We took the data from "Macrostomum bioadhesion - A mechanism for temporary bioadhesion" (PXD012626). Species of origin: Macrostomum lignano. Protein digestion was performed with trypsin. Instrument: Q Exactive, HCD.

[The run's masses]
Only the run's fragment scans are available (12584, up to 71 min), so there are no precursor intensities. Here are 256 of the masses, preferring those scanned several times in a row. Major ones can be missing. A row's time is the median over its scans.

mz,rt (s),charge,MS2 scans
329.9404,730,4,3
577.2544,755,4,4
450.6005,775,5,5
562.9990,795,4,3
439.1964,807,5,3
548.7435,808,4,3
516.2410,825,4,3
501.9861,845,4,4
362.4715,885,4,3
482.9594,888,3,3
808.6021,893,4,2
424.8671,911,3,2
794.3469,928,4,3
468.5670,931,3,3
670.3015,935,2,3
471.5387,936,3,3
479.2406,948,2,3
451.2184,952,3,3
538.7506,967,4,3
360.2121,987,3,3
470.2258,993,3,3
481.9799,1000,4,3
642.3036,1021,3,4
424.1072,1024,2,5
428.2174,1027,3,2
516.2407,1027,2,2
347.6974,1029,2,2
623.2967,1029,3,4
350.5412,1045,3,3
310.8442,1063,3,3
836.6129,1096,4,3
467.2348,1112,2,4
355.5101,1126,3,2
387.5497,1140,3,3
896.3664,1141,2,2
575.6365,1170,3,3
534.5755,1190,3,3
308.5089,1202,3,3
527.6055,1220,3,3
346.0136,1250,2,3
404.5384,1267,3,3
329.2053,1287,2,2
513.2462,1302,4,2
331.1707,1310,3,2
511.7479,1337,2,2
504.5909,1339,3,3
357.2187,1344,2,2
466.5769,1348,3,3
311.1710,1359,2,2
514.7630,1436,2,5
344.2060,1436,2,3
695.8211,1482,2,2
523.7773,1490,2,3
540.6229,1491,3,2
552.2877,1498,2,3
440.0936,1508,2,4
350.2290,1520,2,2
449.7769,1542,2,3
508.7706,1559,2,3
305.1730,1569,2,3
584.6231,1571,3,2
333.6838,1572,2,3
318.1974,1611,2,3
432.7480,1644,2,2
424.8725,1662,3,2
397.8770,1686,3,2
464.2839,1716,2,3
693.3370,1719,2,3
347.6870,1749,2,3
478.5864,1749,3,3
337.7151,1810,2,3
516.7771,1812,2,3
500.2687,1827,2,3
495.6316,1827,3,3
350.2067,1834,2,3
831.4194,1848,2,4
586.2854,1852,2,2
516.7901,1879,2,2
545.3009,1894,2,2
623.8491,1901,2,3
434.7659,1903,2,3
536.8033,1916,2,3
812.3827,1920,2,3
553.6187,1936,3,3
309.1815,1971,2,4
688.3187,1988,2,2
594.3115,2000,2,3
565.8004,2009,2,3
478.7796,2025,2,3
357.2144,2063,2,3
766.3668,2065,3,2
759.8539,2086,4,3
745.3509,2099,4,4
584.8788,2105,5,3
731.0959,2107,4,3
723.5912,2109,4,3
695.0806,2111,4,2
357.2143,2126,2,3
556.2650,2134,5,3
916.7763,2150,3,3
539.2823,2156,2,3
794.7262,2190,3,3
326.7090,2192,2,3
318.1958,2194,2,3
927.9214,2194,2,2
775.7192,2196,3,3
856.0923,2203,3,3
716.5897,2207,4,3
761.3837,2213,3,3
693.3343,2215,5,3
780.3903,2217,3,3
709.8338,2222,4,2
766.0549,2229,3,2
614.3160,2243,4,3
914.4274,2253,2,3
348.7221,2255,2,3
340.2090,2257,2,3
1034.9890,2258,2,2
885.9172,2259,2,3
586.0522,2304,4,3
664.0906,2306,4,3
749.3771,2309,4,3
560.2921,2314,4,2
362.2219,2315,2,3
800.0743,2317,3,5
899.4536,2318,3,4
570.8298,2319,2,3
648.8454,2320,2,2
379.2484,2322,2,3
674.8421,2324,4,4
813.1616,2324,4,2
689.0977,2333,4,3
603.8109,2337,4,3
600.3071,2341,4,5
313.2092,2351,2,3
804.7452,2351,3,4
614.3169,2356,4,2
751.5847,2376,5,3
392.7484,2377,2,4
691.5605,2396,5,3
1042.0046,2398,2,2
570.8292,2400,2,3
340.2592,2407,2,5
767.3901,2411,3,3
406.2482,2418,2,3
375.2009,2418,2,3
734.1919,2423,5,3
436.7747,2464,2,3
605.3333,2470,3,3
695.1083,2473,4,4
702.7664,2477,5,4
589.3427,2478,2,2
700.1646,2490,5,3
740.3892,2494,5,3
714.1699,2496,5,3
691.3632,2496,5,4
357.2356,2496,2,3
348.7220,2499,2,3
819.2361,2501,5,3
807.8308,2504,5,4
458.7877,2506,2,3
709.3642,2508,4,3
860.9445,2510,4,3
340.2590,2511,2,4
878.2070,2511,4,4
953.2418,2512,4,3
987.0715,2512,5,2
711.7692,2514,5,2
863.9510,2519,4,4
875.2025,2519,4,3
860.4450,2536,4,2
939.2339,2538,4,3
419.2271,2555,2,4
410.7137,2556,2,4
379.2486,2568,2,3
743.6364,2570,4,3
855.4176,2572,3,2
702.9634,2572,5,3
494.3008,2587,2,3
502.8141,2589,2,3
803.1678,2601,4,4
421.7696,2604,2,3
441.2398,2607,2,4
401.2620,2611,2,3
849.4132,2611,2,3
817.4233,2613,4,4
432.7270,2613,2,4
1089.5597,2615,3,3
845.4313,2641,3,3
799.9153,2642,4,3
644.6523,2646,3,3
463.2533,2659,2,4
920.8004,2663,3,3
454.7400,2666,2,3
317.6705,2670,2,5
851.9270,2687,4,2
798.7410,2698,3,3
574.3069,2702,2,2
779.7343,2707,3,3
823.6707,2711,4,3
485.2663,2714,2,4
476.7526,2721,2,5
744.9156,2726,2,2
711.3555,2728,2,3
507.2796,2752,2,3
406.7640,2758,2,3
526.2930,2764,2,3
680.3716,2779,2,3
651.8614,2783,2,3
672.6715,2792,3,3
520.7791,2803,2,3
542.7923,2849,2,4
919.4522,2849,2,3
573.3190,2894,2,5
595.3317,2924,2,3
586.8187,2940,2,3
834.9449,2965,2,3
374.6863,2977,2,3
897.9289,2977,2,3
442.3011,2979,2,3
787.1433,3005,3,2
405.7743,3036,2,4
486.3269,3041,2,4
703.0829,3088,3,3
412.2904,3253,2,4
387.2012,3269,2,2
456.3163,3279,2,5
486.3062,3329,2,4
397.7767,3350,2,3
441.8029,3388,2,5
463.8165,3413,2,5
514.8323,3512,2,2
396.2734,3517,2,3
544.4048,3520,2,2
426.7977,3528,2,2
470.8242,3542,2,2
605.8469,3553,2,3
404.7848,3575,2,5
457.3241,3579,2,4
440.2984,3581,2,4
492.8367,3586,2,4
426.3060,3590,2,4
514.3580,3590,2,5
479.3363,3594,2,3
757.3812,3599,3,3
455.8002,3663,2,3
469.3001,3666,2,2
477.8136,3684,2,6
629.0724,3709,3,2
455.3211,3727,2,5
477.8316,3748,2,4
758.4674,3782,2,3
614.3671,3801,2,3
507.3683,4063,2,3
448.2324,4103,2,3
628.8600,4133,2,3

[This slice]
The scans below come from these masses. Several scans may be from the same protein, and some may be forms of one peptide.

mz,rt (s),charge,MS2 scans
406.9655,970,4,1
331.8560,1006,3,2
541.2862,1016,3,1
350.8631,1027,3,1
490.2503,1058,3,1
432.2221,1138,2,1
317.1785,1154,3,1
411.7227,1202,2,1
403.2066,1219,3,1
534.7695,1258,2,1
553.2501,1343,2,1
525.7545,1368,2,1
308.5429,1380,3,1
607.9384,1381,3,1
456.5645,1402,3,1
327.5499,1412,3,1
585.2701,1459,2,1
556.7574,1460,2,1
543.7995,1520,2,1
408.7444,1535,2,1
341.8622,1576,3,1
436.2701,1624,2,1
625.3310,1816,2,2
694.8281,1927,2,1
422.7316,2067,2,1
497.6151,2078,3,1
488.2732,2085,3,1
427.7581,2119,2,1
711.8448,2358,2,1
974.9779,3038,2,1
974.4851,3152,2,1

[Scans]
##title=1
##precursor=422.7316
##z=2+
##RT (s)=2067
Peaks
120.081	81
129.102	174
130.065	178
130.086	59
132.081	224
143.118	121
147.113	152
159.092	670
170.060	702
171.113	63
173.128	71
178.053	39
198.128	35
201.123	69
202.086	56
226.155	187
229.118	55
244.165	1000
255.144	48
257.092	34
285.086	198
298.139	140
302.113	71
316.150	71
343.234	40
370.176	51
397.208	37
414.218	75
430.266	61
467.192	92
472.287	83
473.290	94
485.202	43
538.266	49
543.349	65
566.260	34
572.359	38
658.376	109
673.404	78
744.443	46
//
Candidate peptides:
1. WDISVPK (near certain)
Fragment matches: y(1)-H2O (129.102) | y(1)-NH3 (130.086) | y(1) (147.113) | Imm-W (159.092) | internal IS-CO (173.128) | internal IS (201.123) | y(2)-H2O (226.155) | internal DI (229.118) | y(2) (244.165) | internal DIS-H2O (298.139) | b(2) (302.113) | internal DIS (316.150) | y(3) (343.234) | p-NH3^2+ (414.218) | y(4) (430.266) | y(5) (543.349) | y(6) (658.376)

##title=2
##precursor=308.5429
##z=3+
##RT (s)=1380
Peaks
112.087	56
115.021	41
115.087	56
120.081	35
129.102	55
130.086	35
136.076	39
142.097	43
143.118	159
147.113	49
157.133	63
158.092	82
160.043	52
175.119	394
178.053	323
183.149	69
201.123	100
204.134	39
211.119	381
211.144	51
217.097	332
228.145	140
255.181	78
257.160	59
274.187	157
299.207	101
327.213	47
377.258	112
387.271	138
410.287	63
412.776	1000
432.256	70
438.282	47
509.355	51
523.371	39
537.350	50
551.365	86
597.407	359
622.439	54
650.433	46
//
Candidate peptides:
1. VARPIIVR (near certain)
Fragment matches: Imm-R-NH3 (112.087) | a(2) (143.118) | y(1)-NH3 (158.092) | y(1) (175.119) | internal PI-CO (183.149) | internal PI (211.144) | internal AR (228.145) | y(2)-NH3 (257.160) | y(2) (274.187) | y(5)^2+ (299.207) | b(3) (327.213) | y(6)^2+ (377.258) | y(3) (387.271) | y(7)^2+ (412.776) | internal ARPI (438.282) | a(5) (509.355) | b(5) (537.350) | y(5) (597.407) | a(6) (622.439) | b(6) (650.433)

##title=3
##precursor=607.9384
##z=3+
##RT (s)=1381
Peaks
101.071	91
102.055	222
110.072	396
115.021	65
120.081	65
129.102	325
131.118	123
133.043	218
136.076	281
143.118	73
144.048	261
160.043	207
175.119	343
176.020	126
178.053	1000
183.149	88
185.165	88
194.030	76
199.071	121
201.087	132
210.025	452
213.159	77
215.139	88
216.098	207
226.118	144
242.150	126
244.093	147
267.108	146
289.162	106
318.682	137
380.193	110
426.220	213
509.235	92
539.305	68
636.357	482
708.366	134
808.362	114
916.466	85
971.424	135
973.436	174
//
Candidate peptides:
1. IEHEIC(+57.02)DC(+57.02)EPIHNR (near certain)
Fragment matches: Imm-E (102.055) | Imm-H (110.072) | Imm-C(cam) (133.043) | y(1) (175.119) | a(2) (215.139) | y(2) (289.162) | y(5)^2+ (318.682) | b(3) (380.193) | y(3) (426.220) | b(4) (509.235) | y(4) (539.305) | y(5) (636.357)

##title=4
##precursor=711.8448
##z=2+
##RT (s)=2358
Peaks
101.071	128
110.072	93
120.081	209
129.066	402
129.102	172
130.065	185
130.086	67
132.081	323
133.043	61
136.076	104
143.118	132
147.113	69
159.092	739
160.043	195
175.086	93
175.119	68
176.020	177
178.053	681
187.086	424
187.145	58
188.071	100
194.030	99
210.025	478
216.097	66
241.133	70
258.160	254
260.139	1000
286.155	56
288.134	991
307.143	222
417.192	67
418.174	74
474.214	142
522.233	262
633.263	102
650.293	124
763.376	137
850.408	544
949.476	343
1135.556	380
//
Candidate peptides:
1. TWWVSLQSQC(+57.02)K (near certain)
Fragment matches: Imm-Q (101.071) | y(1)-H2O (129.102) | y(1)-NH3 (130.086) | Imm-C(cam) (133.043) | y(1) (147.113) | Imm-W (159.092) | internal QS (216.097) | internal WV-CO (258.160) | a(2) (260.139) | internal WV (286.155) | b(2) (288.134) | y(2) (307.143) | y(7)-NH3^2+ (417.192) | y(3)-NH3 (418.174) | b(3) (474.214) | y(4) (522.233) | y(5)-NH3 (633.263) | y(5) (650.293) | y(6) (763.376) | y(7) (850.408) | y(8) (949.476) | y(9) (1135.556)

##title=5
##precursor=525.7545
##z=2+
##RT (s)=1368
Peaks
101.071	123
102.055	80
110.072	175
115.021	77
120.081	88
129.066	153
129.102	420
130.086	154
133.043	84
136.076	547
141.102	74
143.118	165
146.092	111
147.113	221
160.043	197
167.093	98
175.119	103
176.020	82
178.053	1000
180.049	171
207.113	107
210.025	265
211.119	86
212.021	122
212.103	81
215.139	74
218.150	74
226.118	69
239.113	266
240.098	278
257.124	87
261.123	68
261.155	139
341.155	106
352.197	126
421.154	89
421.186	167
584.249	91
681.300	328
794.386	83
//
Candidate peptides:
1. QQLPYC(+57.02)NK (near certain)
Fragment matches: a(1) (101.071) | y(1)-H2O (129.102) | y(1)-NH3 (130.086) | Imm-C(cam) (133.043) | Imm-Y (136.076) | y(1) (147.113) | b(2)-H2O (239.113) | b(2)-NH3 (240.098) | b(2) (257.124) | y(2) (261.155) | y(5)^2+ (341.155) | b(3)-H2O (352.197) | internal PYC(+57.02) (421.154) | y(3) (421.186) | y(4) (584.249) | y(5) (681.300) | y(6) (794.386)

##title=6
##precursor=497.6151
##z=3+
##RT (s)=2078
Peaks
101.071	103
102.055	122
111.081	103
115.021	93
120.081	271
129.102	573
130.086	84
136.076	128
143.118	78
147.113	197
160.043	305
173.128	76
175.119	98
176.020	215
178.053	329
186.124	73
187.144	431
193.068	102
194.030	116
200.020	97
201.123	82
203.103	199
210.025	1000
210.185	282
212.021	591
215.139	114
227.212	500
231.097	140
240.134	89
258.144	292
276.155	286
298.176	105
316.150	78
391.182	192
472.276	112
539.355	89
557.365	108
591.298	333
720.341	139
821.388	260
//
Candidate peptides:
1. IKLTTITESLDEK (near certain)
Fragment matches: Imm-E (102.055) | y(1)-H2O (129.102) | y(1)-NH3 (130.086) | y(1) (147.113) | y(2)-H2O (258.144) | y(2) (276.155) | internal SLD (316.150) | y(3) (391.182) | b(5)-H2O (539.355) | b(5) (557.365) | y(5) (591.298) | y(6) (720.341) | y(7) (821.388)

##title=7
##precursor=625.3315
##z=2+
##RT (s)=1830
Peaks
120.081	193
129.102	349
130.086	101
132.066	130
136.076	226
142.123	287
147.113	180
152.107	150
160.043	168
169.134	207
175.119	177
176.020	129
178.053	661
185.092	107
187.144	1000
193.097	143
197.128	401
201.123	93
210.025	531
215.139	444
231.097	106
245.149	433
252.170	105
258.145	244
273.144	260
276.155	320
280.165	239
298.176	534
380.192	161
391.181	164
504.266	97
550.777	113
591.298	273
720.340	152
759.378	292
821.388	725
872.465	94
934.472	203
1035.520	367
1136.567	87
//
Relative to scan 6, this peptide measures about 241.18 Da lighter. Shared peaks include that scan's y(1), y(2), y(3), y(5), y(6) and y(7).
Candidate peptides:
1. LTTITESLDEK (near certain)
Fragment matches: y(1)-H2O (129.102) | y(1)-NH3 (130.086) | y(1) (147.113) | a(2) (187.144) | b(2)-H2O (197.128) | internal SL (201.123) | b(2) (215.139) | internal TE (231.097) | y(2)-H2O (258.145) | y(2) (276.155) | b(3)-H2O (298.176) | y(3) (391.181) | y(4) (504.266) | y(5) (591.298) | y(6) (720.340) | y(7) (821.388) | y(8) (934.472) | y(9) (1035.520) | y(10) (1136.567)

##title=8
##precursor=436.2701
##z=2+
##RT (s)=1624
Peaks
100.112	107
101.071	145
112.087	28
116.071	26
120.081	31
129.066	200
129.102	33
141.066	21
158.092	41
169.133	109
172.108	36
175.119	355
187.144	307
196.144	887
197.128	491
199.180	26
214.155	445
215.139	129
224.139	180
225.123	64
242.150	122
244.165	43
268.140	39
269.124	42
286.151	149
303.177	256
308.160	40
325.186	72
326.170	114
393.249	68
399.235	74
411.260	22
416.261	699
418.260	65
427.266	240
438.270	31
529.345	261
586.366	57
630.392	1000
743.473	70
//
Candidate peptides:
1. QITIIQR (near certain)
Fragment matches: a(1) (101.071) | Imm-R-NH3 (112.087) | y(1)-NH3 (158.092) | y(1) (175.119) | internal IT-CO (187.144) | internal IT-H2O (197.128) | a(2) (214.155) | internal IT (215.139) | b(2)-H2O (224.139) | b(2)-NH3 (225.123) | b(2) (242.150) | y(2)-NH3 (286.151) | y(2) (303.177) | b(3)-H2O (325.186) | b(3)-NH3 (326.170) | y(3)-NH3 (399.235) | y(3) (416.261) | p-H2O^2+ (427.266) | b(4)-H2O (438.270) | y(4) (529.345) | y(5) (630.392) | y(6) (743.473)

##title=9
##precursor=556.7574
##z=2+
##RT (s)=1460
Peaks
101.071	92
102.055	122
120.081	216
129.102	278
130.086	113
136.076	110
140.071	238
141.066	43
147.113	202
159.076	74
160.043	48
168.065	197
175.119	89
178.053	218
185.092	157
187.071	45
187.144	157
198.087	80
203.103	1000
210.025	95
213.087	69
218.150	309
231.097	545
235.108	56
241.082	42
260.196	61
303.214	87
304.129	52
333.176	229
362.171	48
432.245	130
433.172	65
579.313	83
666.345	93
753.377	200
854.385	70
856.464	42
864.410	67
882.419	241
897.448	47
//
Candidate peptides:
1. TEESSFVDAK (near certain)
Fragment matches: Imm-E (102.055) | Imm-F (120.081) | y(1)-H2O (129.102) | y(1)-NH3 (130.086) | y(1) (147.113) | internal DA-CO (159.076) | internal DA (187.071) | a(2) (203.103) | b(2)-H2O (213.087) | y(2) (218.150) | b(2) (231.097) | internal SF (235.108) | y(3) (333.176) | internal FVD (362.171) | y(4) (432.245) | y(5) (579.313) | y(6) (666.345) | y(7) (753.377) | y(8)-H2O (864.410) | y(8) (882.419)

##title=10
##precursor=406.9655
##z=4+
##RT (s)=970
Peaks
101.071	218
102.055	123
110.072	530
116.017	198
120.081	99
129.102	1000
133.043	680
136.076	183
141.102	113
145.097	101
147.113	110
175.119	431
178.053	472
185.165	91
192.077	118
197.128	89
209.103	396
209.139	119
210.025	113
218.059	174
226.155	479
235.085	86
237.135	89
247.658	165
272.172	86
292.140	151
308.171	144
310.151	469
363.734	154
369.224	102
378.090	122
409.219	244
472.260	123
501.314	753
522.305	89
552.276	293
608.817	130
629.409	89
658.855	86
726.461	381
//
Candidate peptides:
1. TAHVIC(+57.02)GC(+57.02)PKPTKR (near certain)
Fragment matches: Imm-H (110.072) | Imm-C(cam) (133.043) | a(2) (145.097) | y(1) (175.119) | internal AH (209.103) | internal HV-CO (209.139) | internal C(+57.02)G (218.059) | internal PK (226.155) | internal HV (237.135) | b(3)-H2O (292.140) | internal AHV (308.171) | b(3) (310.151) | y(6)^2+ (363.734) | internal C(+57.02)GC(+57.02) (378.090) | b(4) (409.219) | y(8)^2+ (472.260) | y(4) (501.314) | b(5) (522.305) | y(9)^2+ (552.276) | y(10)^2+ (608.817) | y(5) (629.409) | y(6) (726.461)

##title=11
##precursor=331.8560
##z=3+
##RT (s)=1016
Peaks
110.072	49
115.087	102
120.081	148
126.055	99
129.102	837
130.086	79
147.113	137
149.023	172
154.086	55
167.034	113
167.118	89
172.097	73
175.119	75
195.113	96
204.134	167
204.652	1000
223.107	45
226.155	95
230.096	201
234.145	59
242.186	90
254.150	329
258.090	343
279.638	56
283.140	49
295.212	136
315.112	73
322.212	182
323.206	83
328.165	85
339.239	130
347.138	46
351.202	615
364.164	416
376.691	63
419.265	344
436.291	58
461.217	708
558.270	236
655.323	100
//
Candidate peptides:
1. LKPPPPC(+57.02)GK (near certain)
Fragment matches: y(1)-H2O (129.102) | y(1)-NH3 (130.086) | y(1) (147.113) | y(2) (204.134) | b(2) (242.186) | y(5)^2+ (279.638) | internal PC(+57.02)G (315.112) | b(3)-NH3 (322.212) | internal KPP (323.206) | y(6)^2+ (328.165) | b(3) (339.239) | y(3)-NH3 (347.138) | y(3) (364.164) | y(7)^2+ (376.691) | b(4)-NH3 (419.265) | b(4) (436.291) | y(4) (461.217) | y(5) (558.270) | y(6) (655.323)

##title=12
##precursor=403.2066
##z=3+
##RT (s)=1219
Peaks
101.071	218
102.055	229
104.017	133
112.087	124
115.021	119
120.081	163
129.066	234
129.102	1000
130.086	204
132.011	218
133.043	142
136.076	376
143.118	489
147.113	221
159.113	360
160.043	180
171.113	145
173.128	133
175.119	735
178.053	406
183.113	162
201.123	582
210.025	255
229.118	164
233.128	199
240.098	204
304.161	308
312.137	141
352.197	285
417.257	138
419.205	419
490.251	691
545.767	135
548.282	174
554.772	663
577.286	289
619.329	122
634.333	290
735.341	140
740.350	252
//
Candidate peptides:
1. QQLPYC(+57.02)NKR as its M+1 isotope (near certain)
Fragment matches: a(1) (101.071) | Imm-R-NH3 (112.087) | Imm-C(cam) (133.043) | Imm-Y (136.076) | y(1) (175.119) | b(2)-NH3 (240.098) | b(3)-H2O (352.197) | y(3) (417.257) | y(6)^2+ (419.205) | y(4) (577.286) | y(5) (740.350)

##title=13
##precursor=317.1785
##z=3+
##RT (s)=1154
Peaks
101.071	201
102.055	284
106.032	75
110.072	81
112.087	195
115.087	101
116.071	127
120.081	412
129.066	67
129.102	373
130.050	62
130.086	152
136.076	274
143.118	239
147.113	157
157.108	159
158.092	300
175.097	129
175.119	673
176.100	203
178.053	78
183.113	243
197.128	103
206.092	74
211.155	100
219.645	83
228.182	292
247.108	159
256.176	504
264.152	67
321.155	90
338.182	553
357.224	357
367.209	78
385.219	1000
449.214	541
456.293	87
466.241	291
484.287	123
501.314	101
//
Candidate peptides:
1. RVEVQYR (near certain)
Fragment matches: Imm-Q (101.071) | Imm-E (102.055) | Imm-R-NH3 (112.087) | b(2)-NH3^2+ (120.081) | Imm-Y (136.076) | y(1)-H2O (157.108) | y(1)-NH3 (158.092) | y(1) (175.119) | a(2) (228.182) | b(2) (256.176) | y(2)-NH3 (321.155) | y(2) (338.182) | a(3) (357.224) | b(3)-H2O (367.209) | b(3) (385.219) | y(3)-NH3 (449.214) | a(4) (456.293) | y(3) (466.241) | b(4) (484.287)

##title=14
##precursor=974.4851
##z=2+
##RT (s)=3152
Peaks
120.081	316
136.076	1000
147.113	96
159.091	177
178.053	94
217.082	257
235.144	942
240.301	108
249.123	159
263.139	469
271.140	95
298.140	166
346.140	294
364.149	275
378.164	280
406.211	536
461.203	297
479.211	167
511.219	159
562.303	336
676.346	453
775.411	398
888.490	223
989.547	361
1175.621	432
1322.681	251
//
Candidate peptides:
1. YVDTFFWTLVNGVC(+57.02)VK (near certain)
Fragment matches: Imm-F (120.081) | Imm-Y (136.076) | y(1) (147.113) | Imm-W (159.091) | internal DT (217.082) | a(2) (235.144) | internal TF (249.123) | b(2) (263.139) | internal VNG (271.140) | internal DTF-H2O (346.140) | internal DTF (364.149) | b(3) (378.164) | y(3) (406.211) | b(4)-H2O (461.203) | b(4) (479.211) | internal DTFF (511.219) | y(5) (562.303) | y(6) (676.346) | y(7) (775.411) | y(8) (888.490) | y(9) (989.547) | y(10) (1175.621) | y(11) (1322.681)

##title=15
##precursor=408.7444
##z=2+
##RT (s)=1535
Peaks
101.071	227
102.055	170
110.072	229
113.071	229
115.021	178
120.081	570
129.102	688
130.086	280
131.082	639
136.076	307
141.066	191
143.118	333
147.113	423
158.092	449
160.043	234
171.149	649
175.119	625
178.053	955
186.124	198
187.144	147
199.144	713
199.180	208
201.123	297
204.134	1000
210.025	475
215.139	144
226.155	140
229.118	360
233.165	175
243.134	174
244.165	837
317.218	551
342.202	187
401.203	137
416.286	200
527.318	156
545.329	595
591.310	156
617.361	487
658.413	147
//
Candidate peptides:
1. (+57.02)-TIEVIGK (very likely)
Fragment matches: Imm-E (102.055) | y(1)-H2O (129.102) | y(1)-NH3 (130.086) | a(1) (131.082) | y(1) (147.113) | y(2)-H2O (186.124) | y(2) (204.134) | a(2) (244.165) | y(3) (317.218) | internal IEV (342.202) | b(3) (401.203) | y(4) (416.286) | y(5)-H2O (527.318) | y(5) (545.329) | y(6) (658.413)

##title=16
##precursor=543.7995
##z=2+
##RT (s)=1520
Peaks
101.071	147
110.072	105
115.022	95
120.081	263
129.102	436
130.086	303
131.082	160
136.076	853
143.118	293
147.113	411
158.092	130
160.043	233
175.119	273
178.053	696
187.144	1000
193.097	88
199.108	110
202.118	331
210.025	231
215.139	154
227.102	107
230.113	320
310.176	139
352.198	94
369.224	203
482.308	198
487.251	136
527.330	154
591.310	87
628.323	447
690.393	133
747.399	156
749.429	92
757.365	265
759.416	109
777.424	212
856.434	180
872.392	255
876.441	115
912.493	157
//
Candidate peptides:
1. (+57.02)-RVTIYSYK (toss-up)
Fragment matches: y(1)-H2O (129.102) | y(1)-NH3 (130.086) | Imm-Y (136.076) | y(1) (147.113) | y(2) (310.176) | b(4) (527.330) | b(5) (690.393) | a(6) (749.429) | b(6)-H2O (759.416) | b(6) (777.424)

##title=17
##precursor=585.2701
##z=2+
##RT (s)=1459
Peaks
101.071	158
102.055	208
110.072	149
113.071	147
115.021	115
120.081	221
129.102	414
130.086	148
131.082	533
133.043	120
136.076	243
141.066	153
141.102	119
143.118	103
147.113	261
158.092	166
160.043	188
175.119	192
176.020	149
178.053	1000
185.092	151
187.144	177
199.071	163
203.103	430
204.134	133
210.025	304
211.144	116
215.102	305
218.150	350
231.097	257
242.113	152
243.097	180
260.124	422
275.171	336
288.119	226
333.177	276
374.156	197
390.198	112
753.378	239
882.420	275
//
Compared with scan 9, this peptide measures about 57.03 Da heavier. The peaks in common include that scan's y(1), y(2), y(3), y(7) and y(8). Moved by the same mass: that scan's b(2) to 288.119.
Candidate peptides:
1. (+57.02)-TEESSFVDAK (likely)
2. TE(+57.02)ESSFVDAK (long shot)
Too few site-determining ions to place the modification firmly.
Fragment matches (top candidate): Imm-E (102.055) | Imm-F (120.081) | y(1)-H2O (129.102) | y(1)-NH3 (130.086) | a(1) (131.082) | y(1) (147.113) | y(2) (218.150) | a(2) (260.124) | b(2) (288.119) | y(3) (333.177) | y(7) (753.378) | y(8) (882.420)

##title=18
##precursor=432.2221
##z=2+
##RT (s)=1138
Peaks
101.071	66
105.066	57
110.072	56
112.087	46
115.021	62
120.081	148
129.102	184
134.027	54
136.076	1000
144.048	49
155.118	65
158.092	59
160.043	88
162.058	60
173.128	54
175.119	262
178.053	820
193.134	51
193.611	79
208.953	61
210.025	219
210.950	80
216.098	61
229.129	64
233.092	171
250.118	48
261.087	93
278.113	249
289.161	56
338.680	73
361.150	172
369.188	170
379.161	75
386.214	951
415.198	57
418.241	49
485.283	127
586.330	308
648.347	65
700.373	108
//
Candidate peptides:
1. YNTVPGGR (near certain)
Fragment matches: Imm-R-NH3 (112.087) | Imm-Y (136.076) | y(1)-NH3 (158.092) | y(1) (175.119) | y(4)^2+ (193.611) | internal NT (216.098) | a(2) (250.118) | b(2)-NH3 (261.087) | b(2) (278.113) | y(3) (289.161) | b(3)-H2O (361.150) | y(4)-NH3 (369.188) | b(3) (379.161) | y(4) (386.214) | y(5) (485.283) | y(6) (586.330) | y(7) (700.373)

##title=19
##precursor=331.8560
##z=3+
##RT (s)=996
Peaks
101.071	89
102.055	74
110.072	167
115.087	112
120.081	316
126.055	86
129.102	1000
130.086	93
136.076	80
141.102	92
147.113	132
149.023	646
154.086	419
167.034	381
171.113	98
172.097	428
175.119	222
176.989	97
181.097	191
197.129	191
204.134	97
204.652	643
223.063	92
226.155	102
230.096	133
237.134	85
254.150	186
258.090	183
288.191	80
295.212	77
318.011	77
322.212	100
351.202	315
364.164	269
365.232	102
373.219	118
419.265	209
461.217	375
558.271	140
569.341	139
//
The same precursor as scan 11 and at about the same time. The peaks in common include scan 11's y(1), y(2), y(3), y(4) and y(5).
Candidate peptides:
1. LKPPPPC(+57.02)GK (near certain)
Fragment matches: y(1)-H2O (129.102) | y(1)-NH3 (130.086) | y(1) (147.113) | y(2) (204.134) | b(3)-NH3 (322.212) | y(3) (364.164) | b(4)-NH3 (419.265) | y(4) (461.217) | y(5) (558.271)

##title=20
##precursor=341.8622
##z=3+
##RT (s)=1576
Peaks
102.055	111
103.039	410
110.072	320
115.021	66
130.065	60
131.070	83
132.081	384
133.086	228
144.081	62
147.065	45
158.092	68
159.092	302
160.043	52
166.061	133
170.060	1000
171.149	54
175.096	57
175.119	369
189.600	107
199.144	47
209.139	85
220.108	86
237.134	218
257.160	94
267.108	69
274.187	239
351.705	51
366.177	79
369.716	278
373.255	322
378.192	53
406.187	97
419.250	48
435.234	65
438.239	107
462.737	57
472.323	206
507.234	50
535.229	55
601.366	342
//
Candidate peptides:
1. WVHEVVVR (near certain)
Fragment matches: Imm-E (102.055) | Imm-H (110.072) | y(1)-NH3 (158.092) | Imm-W (159.092) | y(1) (175.119) | y(2)-NH3 (257.160) | y(2) (274.187) | internal VHE (366.177) | y(6)^2+ (369.716) | y(3) (373.255) | y(7)^2+ (419.250) | y(4) (472.323) | y(5) (601.366)

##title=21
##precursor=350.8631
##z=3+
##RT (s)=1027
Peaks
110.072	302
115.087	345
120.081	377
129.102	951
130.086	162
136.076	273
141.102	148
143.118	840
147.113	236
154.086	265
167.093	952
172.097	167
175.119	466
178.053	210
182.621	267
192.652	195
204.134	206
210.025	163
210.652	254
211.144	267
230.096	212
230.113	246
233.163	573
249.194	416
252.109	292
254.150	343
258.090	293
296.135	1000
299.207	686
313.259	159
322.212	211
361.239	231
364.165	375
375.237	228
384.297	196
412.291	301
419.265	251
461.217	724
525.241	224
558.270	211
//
Candidate peptides:
1. (+57.02)-LKPPPPC(+57.02)GK (toss-up)
2. LK(+57.02)PPPPC(+57.02)GK (long shot)
Too few site-determining ions to place the modification firmly.
Fragment matches (top candidate): y(1)-H2O (129.102) | y(1)-NH3 (130.086) | b(2)-H2O^2+ (141.102) | a(1) (143.118) | y(1) (147.113) | y(2) (204.134) | b(2) (299.207) | y(3) (364.165) | y(4) (461.217) | y(5) (558.270)

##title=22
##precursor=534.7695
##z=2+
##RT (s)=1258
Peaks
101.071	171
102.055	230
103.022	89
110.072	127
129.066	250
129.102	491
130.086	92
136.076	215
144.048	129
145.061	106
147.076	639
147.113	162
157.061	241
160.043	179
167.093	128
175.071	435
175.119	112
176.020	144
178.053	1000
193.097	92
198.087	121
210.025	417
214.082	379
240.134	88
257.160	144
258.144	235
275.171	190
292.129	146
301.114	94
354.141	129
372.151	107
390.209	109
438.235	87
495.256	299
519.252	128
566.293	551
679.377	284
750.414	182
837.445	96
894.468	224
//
Candidate peptides:
1. SSGSAIAGYQK (near certain)
Fragment matches: Imm-Q (101.071) | internal AG (129.066) | y(1)-H2O (129.102) | y(1)-NH3 (130.086) | Imm-Y (136.076) | internal SG (145.061) | a(2) (147.076) | y(1) (147.113) | b(2)-H2O (157.061) | b(2) (175.071) | b(3)-H2O (214.082) | y(2)-H2O (257.160) | y(2)-NH3 (258.144) | y(2) (275.171) | internal YQ (292.129) | b(4)-H2O (301.114) | b(5)-H2O (372.151) | y(3) (438.235) | y(4) (495.256) | y(5) (566.293) | y(6) (679.377) | y(7) (750.414) | y(8) (837.445) | y(9) (894.468)

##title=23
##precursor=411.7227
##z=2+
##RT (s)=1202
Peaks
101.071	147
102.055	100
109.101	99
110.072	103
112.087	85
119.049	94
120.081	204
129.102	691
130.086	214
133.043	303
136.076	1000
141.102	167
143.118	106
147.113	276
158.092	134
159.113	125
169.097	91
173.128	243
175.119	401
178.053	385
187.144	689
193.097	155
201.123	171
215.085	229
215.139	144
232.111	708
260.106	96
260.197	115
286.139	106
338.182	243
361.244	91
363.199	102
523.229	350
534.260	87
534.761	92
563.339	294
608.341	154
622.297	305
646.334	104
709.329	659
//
Candidate peptides:
1. C(+57.02)VTTTLK (very likely)
Fragment matches: y(1)-H2O (129.102) | y(1)-NH3 (130.086) | a(1) (133.043) | y(1) (147.113) | a(2) (232.111) | b(2) (260.106) | y(2) (260.197) | y(3) (361.244) | y(5) (563.339)

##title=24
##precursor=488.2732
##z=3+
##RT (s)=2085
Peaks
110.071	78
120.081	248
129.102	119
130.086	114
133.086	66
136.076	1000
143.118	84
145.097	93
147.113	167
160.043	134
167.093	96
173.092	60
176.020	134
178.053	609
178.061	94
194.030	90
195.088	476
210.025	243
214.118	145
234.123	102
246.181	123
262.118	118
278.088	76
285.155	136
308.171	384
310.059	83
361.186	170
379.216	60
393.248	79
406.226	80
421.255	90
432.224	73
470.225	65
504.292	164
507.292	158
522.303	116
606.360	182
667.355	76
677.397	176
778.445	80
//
Candidate peptides:
1. GHIITYTAVNFVK (near certain)
Fragment matches: Imm-H (110.071) | Imm-F (120.081) | y(1)-H2O (129.102) | y(1)-NH3 (130.086) | Imm-Y (136.076) | internal TA-CO (145.097) | y(1) (147.113) | a(2) (167.093) | internal TA (173.092) | b(2) (195.088) | internal VN (214.118) | internal NF-CO (234.123) | y(2) (246.181) | internal NF (262.118) | internal AVN (285.155) | b(3) (308.171) | internal VNF (361.186) | y(3) (393.248) | b(4) (421.255) | internal AVNF (432.224) | b(5)-H2O (504.292) | y(4) (507.292) | b(5) (522.303) | y(5) (606.360) | b(6)-H2O (667.355) | y(6) (677.397) | y(7) (778.445)

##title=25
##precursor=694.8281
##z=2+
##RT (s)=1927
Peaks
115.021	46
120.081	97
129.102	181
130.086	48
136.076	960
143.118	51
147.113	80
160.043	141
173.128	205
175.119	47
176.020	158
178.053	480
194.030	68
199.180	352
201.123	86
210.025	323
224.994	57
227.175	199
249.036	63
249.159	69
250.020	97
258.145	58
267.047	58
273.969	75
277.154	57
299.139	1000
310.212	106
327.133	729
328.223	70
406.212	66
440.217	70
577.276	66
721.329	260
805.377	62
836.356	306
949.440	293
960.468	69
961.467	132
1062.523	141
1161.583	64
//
Candidate peptides:
1. YYILDGSGNC(+57.02)VK (near certain)
Fragment matches: y(1)-H2O (129.102) | y(1)-NH3 (130.086) | Imm-Y (136.076) | y(1) (147.113) | internal IL-CO (199.180) | internal IL (227.175) | internal YI-CO (249.159) | internal YI (277.154) | a(2) (299.139) | b(2) (327.133) | y(3) (406.212) | b(3) (440.217) | y(5) (577.276) | y(7) (721.329) | y(8) (836.356) | y(9) (949.440) | y(10) (1062.523)

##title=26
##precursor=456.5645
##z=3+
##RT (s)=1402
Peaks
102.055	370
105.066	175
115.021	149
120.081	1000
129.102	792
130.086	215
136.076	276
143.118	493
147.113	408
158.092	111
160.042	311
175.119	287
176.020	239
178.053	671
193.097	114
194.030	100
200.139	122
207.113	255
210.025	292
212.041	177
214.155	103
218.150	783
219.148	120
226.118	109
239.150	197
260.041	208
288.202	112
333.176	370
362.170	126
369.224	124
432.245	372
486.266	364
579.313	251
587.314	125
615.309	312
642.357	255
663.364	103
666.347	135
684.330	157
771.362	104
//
Compared with scan 9, the neutral mass is about 255.17 Da heavier. The peaks in common include scan 9's y(1), y(2), y(3), y(4), y(5) and y(6). Moved by the same mass: that scan's b(2) to 486.266 (b(4) here).
Candidate peptides:
1. VRTEESSFVDAK (near certain)
Fragment matches: Imm-E (102.055) | b(2)-NH3^2+ (120.081) | y(1)-H2O (129.102) | y(1)-NH3 (130.086) | y(1) (147.113) | y(2)-H2O (200.139) | y(2) (218.150) | b(2)-NH3 (239.150) | y(3) (333.176) | internal FVD (362.170) | y(4) (432.245) | b(4) (486.266) | y(5) (579.313) | a(5) (587.314) | b(5) (615.309) | y(6) (666.347) | b(6)-H2O (684.330) | b(7)-H2O (771.362)

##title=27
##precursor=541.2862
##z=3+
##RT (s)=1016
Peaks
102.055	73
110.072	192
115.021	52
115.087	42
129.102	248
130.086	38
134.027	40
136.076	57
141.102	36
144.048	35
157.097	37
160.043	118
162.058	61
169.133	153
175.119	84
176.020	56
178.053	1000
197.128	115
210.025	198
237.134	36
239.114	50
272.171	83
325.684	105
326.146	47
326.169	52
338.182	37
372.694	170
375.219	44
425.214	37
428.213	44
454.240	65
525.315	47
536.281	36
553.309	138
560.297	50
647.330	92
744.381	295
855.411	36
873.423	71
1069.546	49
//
Candidate peptides:
1. KSTHVPVEPSC(+57.02)KPR (near certain)
Fragment matches: Imm-E (102.055) | Imm-H (110.072) | y(1) (175.119) | y(2) (272.171) | b(6)^2+ (325.684) | internal STH (326.146) | internal PVE (326.169) | internal THV (338.182) | y(6)^2+ (372.694) | b(7)^2+ (375.219) | internal STHV (425.214) | y(7)-H2O^2+ (428.213) | b(4) (454.240) | a(5) (525.315) | b(5)-NH3 (536.281) | b(5) (553.309) | y(4) (560.297) | y(5) (647.330) | y(6) (744.381) | y(7)-H2O (855.411) | y(7) (873.423) | y(9) (1069.546)

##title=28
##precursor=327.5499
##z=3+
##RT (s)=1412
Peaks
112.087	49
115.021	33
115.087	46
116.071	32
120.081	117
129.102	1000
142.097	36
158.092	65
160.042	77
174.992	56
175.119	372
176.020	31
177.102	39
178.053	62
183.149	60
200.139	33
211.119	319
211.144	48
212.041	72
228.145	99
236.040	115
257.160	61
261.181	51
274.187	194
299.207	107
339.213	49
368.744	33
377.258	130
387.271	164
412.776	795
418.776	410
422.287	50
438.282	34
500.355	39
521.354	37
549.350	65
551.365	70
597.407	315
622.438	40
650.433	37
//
Relative to scan 2, this peptide measures about 57.02 Da heavier. The peaks in common include that scan's y(1), y(2), y(3), y(5), y(5)^2+, y(6)^2+ and y(7)^2+.
Candidate peptides:
1. (+57.02)-VARPIIVR (very likely)
Fragment matches: Imm-R-NH3 (112.087) | a(1) (129.102) | y(1)-NH3 (158.092) | y(1) (175.119) | internal PI-CO (183.149) | a(2) (200.139) | internal PI (211.144) | internal AR (228.145) | y(2)-NH3 (257.160) | y(2) (274.187) | y(5)^2+ (299.207) | y(6)-NH3^2+ (368.744) | y(6)^2+ (377.258) | y(3) (387.271) | y(7)^2+ (412.776) | internal ARPI (438.282) | y(4) (500.355) | y(5) (597.407)

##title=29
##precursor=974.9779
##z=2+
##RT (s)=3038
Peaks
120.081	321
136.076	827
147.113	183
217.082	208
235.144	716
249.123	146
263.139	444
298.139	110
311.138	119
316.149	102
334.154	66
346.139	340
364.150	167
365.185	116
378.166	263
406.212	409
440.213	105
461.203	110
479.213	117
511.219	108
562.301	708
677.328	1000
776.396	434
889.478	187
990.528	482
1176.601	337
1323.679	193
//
Compared with scan 14, this peptide measures about 0.99 Da heavier. Shared peaks include scan 14's b(2), b(3), b(4), y(1), y(3) and y(5). Moved by the same mass: scan 14's y(6) to 677.328, y(7) to 776.396, y(8) to 889.478, y(9) to 990.528, y(10) to 1176.601.
Candidate peptides:
1. YVDTFFWTLVN(+0.98)GVC(+57.02)VK (near certain)
Fragment matches: Imm-F (120.081) | Imm-Y (136.076) | y(1) (147.113) | internal DT (217.082) | a(2) (235.144) | internal TF (249.123) | b(2) (263.139) | internal VDT-H2O (298.139) | internal VDT (316.149) | internal FW (334.154) | internal DTF-H2O (346.139) | internal DTF (364.150) | b(3) (378.166) | y(3) (406.212) | b(4)-H2O (461.203) | b(4) (479.213) | internal DTFF (511.219) | y(5) (562.301) | y(6) (677.328) | y(7) (776.396) | y(8) (889.478) | y(9) (990.528) | y(10) (1176.601) | y(11) (1323.679)

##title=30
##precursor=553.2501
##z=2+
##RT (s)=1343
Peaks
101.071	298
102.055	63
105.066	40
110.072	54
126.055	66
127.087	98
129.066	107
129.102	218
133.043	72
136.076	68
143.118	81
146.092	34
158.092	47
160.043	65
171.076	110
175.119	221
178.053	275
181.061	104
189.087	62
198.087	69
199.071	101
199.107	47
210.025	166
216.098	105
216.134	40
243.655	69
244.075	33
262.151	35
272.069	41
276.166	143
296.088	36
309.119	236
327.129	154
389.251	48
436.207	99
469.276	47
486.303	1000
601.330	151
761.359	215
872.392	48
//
Candidate peptides:
1. ESQC(+57.02)DPLTR (near certain)
Fragment matches: Imm-Q (101.071) | a(1) (102.055) | Imm-C(cam) (133.043) | y(1)-NH3 (158.092) | y(1) (175.119) | a(2) (189.087) | internal SQ-H2O (198.087) | b(2)-H2O (199.071) | internal SQ (216.098) | y(4)^2+ (243.655) | y(2) (276.166) | b(3)-H2O (327.129) | y(3) (389.251) | y(7)-H2O^2+ (436.207) | y(4)-NH3 (469.276) | y(4) (486.303) | y(5) (601.330) | y(6) (761.359) | y(7)-NH3 (872.392)

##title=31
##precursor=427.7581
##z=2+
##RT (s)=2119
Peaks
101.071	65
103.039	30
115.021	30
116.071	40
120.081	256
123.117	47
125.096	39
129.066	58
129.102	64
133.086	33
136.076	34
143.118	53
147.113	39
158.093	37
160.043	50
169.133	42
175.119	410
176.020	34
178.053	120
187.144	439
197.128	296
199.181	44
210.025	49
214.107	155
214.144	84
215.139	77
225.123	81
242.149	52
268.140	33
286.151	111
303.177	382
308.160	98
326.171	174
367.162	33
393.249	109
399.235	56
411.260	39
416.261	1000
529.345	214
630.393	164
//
Relative to scan 8, this peptide measures about 17.02 Da lighter. Recurring here: scan 8's y(1), y(2), y(3), y(4) and y(5). Moved by the same mass: that scan's b(2) to 225.123.
Candidate peptides:
1. (-17.03)-QITIIQR (near certain)
Fragment matches: Imm-Q (101.071) | y(1)-NH3 (158.093) | y(1) (175.119) | internal IT-CO (187.144) | a(2) (197.128) | internal IT (215.139) | b(2) (225.123) | internal IQ (242.149) | y(2)-NH3 (286.151) | y(2) (303.177) | b(3)-H2O (308.160) | b(3) (326.171) | y(3)-NH3 (399.235) | y(3) (416.261) | y(4) (529.345) | y(5) (630.393)

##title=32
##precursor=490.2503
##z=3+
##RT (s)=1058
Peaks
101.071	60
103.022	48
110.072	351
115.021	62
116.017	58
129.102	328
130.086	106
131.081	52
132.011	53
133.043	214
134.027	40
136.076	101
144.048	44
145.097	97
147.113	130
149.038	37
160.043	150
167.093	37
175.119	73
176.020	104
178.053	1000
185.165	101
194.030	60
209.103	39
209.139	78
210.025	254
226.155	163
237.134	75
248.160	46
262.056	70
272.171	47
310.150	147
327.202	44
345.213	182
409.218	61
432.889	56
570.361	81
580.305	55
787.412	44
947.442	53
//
Compared with scan 10, the neutral mass is about 156.10 Da lighter. The peaks in common include that scan's b(3) and b(4). Moved by the same mass: scan 10's y(4) to 345.213 (y(3) here), y(6) to 570.361 (y(5) here).
Candidate peptides:
1. TAHVIC(+57.02)GC(+57.02)PKPTK (near certain)
Fragment matches: Imm-H (110.072) | y(1)-H2O (129.102) | y(1)-NH3 (130.086) | Imm-C(cam) (133.043) | a(2) (145.097) | y(1) (147.113) | y(2) (248.160) | b(3) (310.150) | y(3)-H2O (327.202) | y(3) (345.213) | b(4) (409.218) | y(11)^3+ (432.889) | y(5) (570.361) | y(10)^2+ (580.305) | y(7) (787.412) | y(8) (947.442)

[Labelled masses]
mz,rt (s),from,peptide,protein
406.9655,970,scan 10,TAHVIC(+57.02)GC(+57.02)PKPTKR,GON domain-containing protein (A0A1I8G1P9)
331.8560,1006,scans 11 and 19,LKPPPPC(+57.02)GK,GON domain-containing protein (A0A1I8G1P9)
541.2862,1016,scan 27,KSTHVPVEPSC(+57.02)KPR,GON domain-containing protein (A0A1I8G1P9)
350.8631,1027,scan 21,(+57.02)-LKPPPPC(+57.02)GK (only a guess),"GON domain-containing protein (A0A1I8G1P9), if the peptide is right"
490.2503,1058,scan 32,TAHVIC(+57.02)GC(+57.02)PKPTK,GON domain-containing protein (A0A1I8G1P9)
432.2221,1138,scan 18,YNTVPGGR,GON domain-containing protein (A0A1I8G1P9)
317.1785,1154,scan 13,RVEVQYR,GON domain-containing protein (A0A1I8G1P9)
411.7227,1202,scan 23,C(+57.02)VTTTLK,GON domain-containing protein (A0A1I8G1P9)
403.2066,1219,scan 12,QQLPYC(+57.02)NKR as its M+1 isotope,GON domain-containing protein (A0A1I8G1P9)
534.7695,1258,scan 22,SSGSAIAGYQK,GON domain-containing protein (A0A1I8G1P9)
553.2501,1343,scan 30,ESQC(+57.02)DPLTR,GON domain-containing protein (A0A1I8G1P9)
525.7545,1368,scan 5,QQLPYC(+57.02)NK,GON domain-containing protein (A0A1I8G1P9)
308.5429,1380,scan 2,VARPIIVR,GON domain-containing protein (A0A1I8G1P9)
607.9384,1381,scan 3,IEHEIC(+57.02)DC(+57.02)EPIHNR,GON domain-containing protein (A0A1I8G1P9)
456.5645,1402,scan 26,VRTEESSFVDAK,GON domain-containing protein (A0A1I8G1P9)
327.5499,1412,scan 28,(+57.02)-VARPIIVR,GON domain-containing protein (A0A1I8G1P9)
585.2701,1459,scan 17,(+57.02)-TEESSFVDAK (uncertain),"GON domain-containing protein (A0A1I8G1P9), if the peptide is right"
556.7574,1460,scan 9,TEESSFVDAK,GON domain-containing protein (A0A1I8G1P9)
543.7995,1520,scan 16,(+57.02)-RVTIYSYK (uncertain),"GON domain-containing protein (A0A1I8G1P9), if the peptide is right"
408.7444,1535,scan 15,(+57.02)-TIEVIGK,GON domain-containing protein (A0A1I8G1P9)
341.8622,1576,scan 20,WVHEVVVR,GON domain-containing protein (A0A1I8G1P9)
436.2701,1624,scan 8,QITIIQR,GON domain-containing protein (A0A1I8G1P9)
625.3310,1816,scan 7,LTTITESLDEK,GON domain-containing protein (A0A1I8G1P9)
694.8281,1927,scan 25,YYILDGSGNC(+57.02)VK,GON domain-containing protein (A0A1I8G1P9)
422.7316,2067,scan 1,WDISVPK,GON domain-containing protein (A0A1I8G1P9)
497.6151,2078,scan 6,IKLTTITESLDEK,GON domain-containing protein (A0A1I8G1P9)
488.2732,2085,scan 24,GHIITYTAVNFVK,GON domain-containing protein (A0A1I8G1P9)
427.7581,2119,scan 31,(-17.03)-QITIIQR,GON domain-containing protein (A0A1I8G1P9)
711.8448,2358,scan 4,TWWVSLQSQC(+57.02)K,GON domain-containing protein (A0A1I8G1P9)
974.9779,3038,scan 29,YVDTFFWTLVN(+0.98)GVC(+57.02)VK,GON domain-containing protein (A0A1I8G1P9)
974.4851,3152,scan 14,YVDTFFWTLVNGVC(+57.02)VK,GON domain-containing protein (A0A1I8G1P9)

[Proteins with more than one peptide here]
- Scans 1, 2, 3, 4, 5, 6, 7, 8, 9, 10, 11, 12, 13, 14, 15, 18, 19, 20, 22, 23, 24, 25, 26, 27, 28, 29, 30, 31 and 32: 25 peptides of GON domain-containing protein (A0A1I8G1P9). These scans cover residues 1172-1179, 1227-1233, 1283-1290, 1461-1473, 1646-1652, 1677-1688, 1768-1775, 1847-1857, 1882-1902, 1945-1956, 2049-2062, 2075-2090, 2109-2117, 2120-2126, 2185-2193, 2206-2216, 2421-2429, 2432-2438, 2479-2491 and 2500-2513 of its 4800 residues. Scans 16, 17 and 21 may belong here too.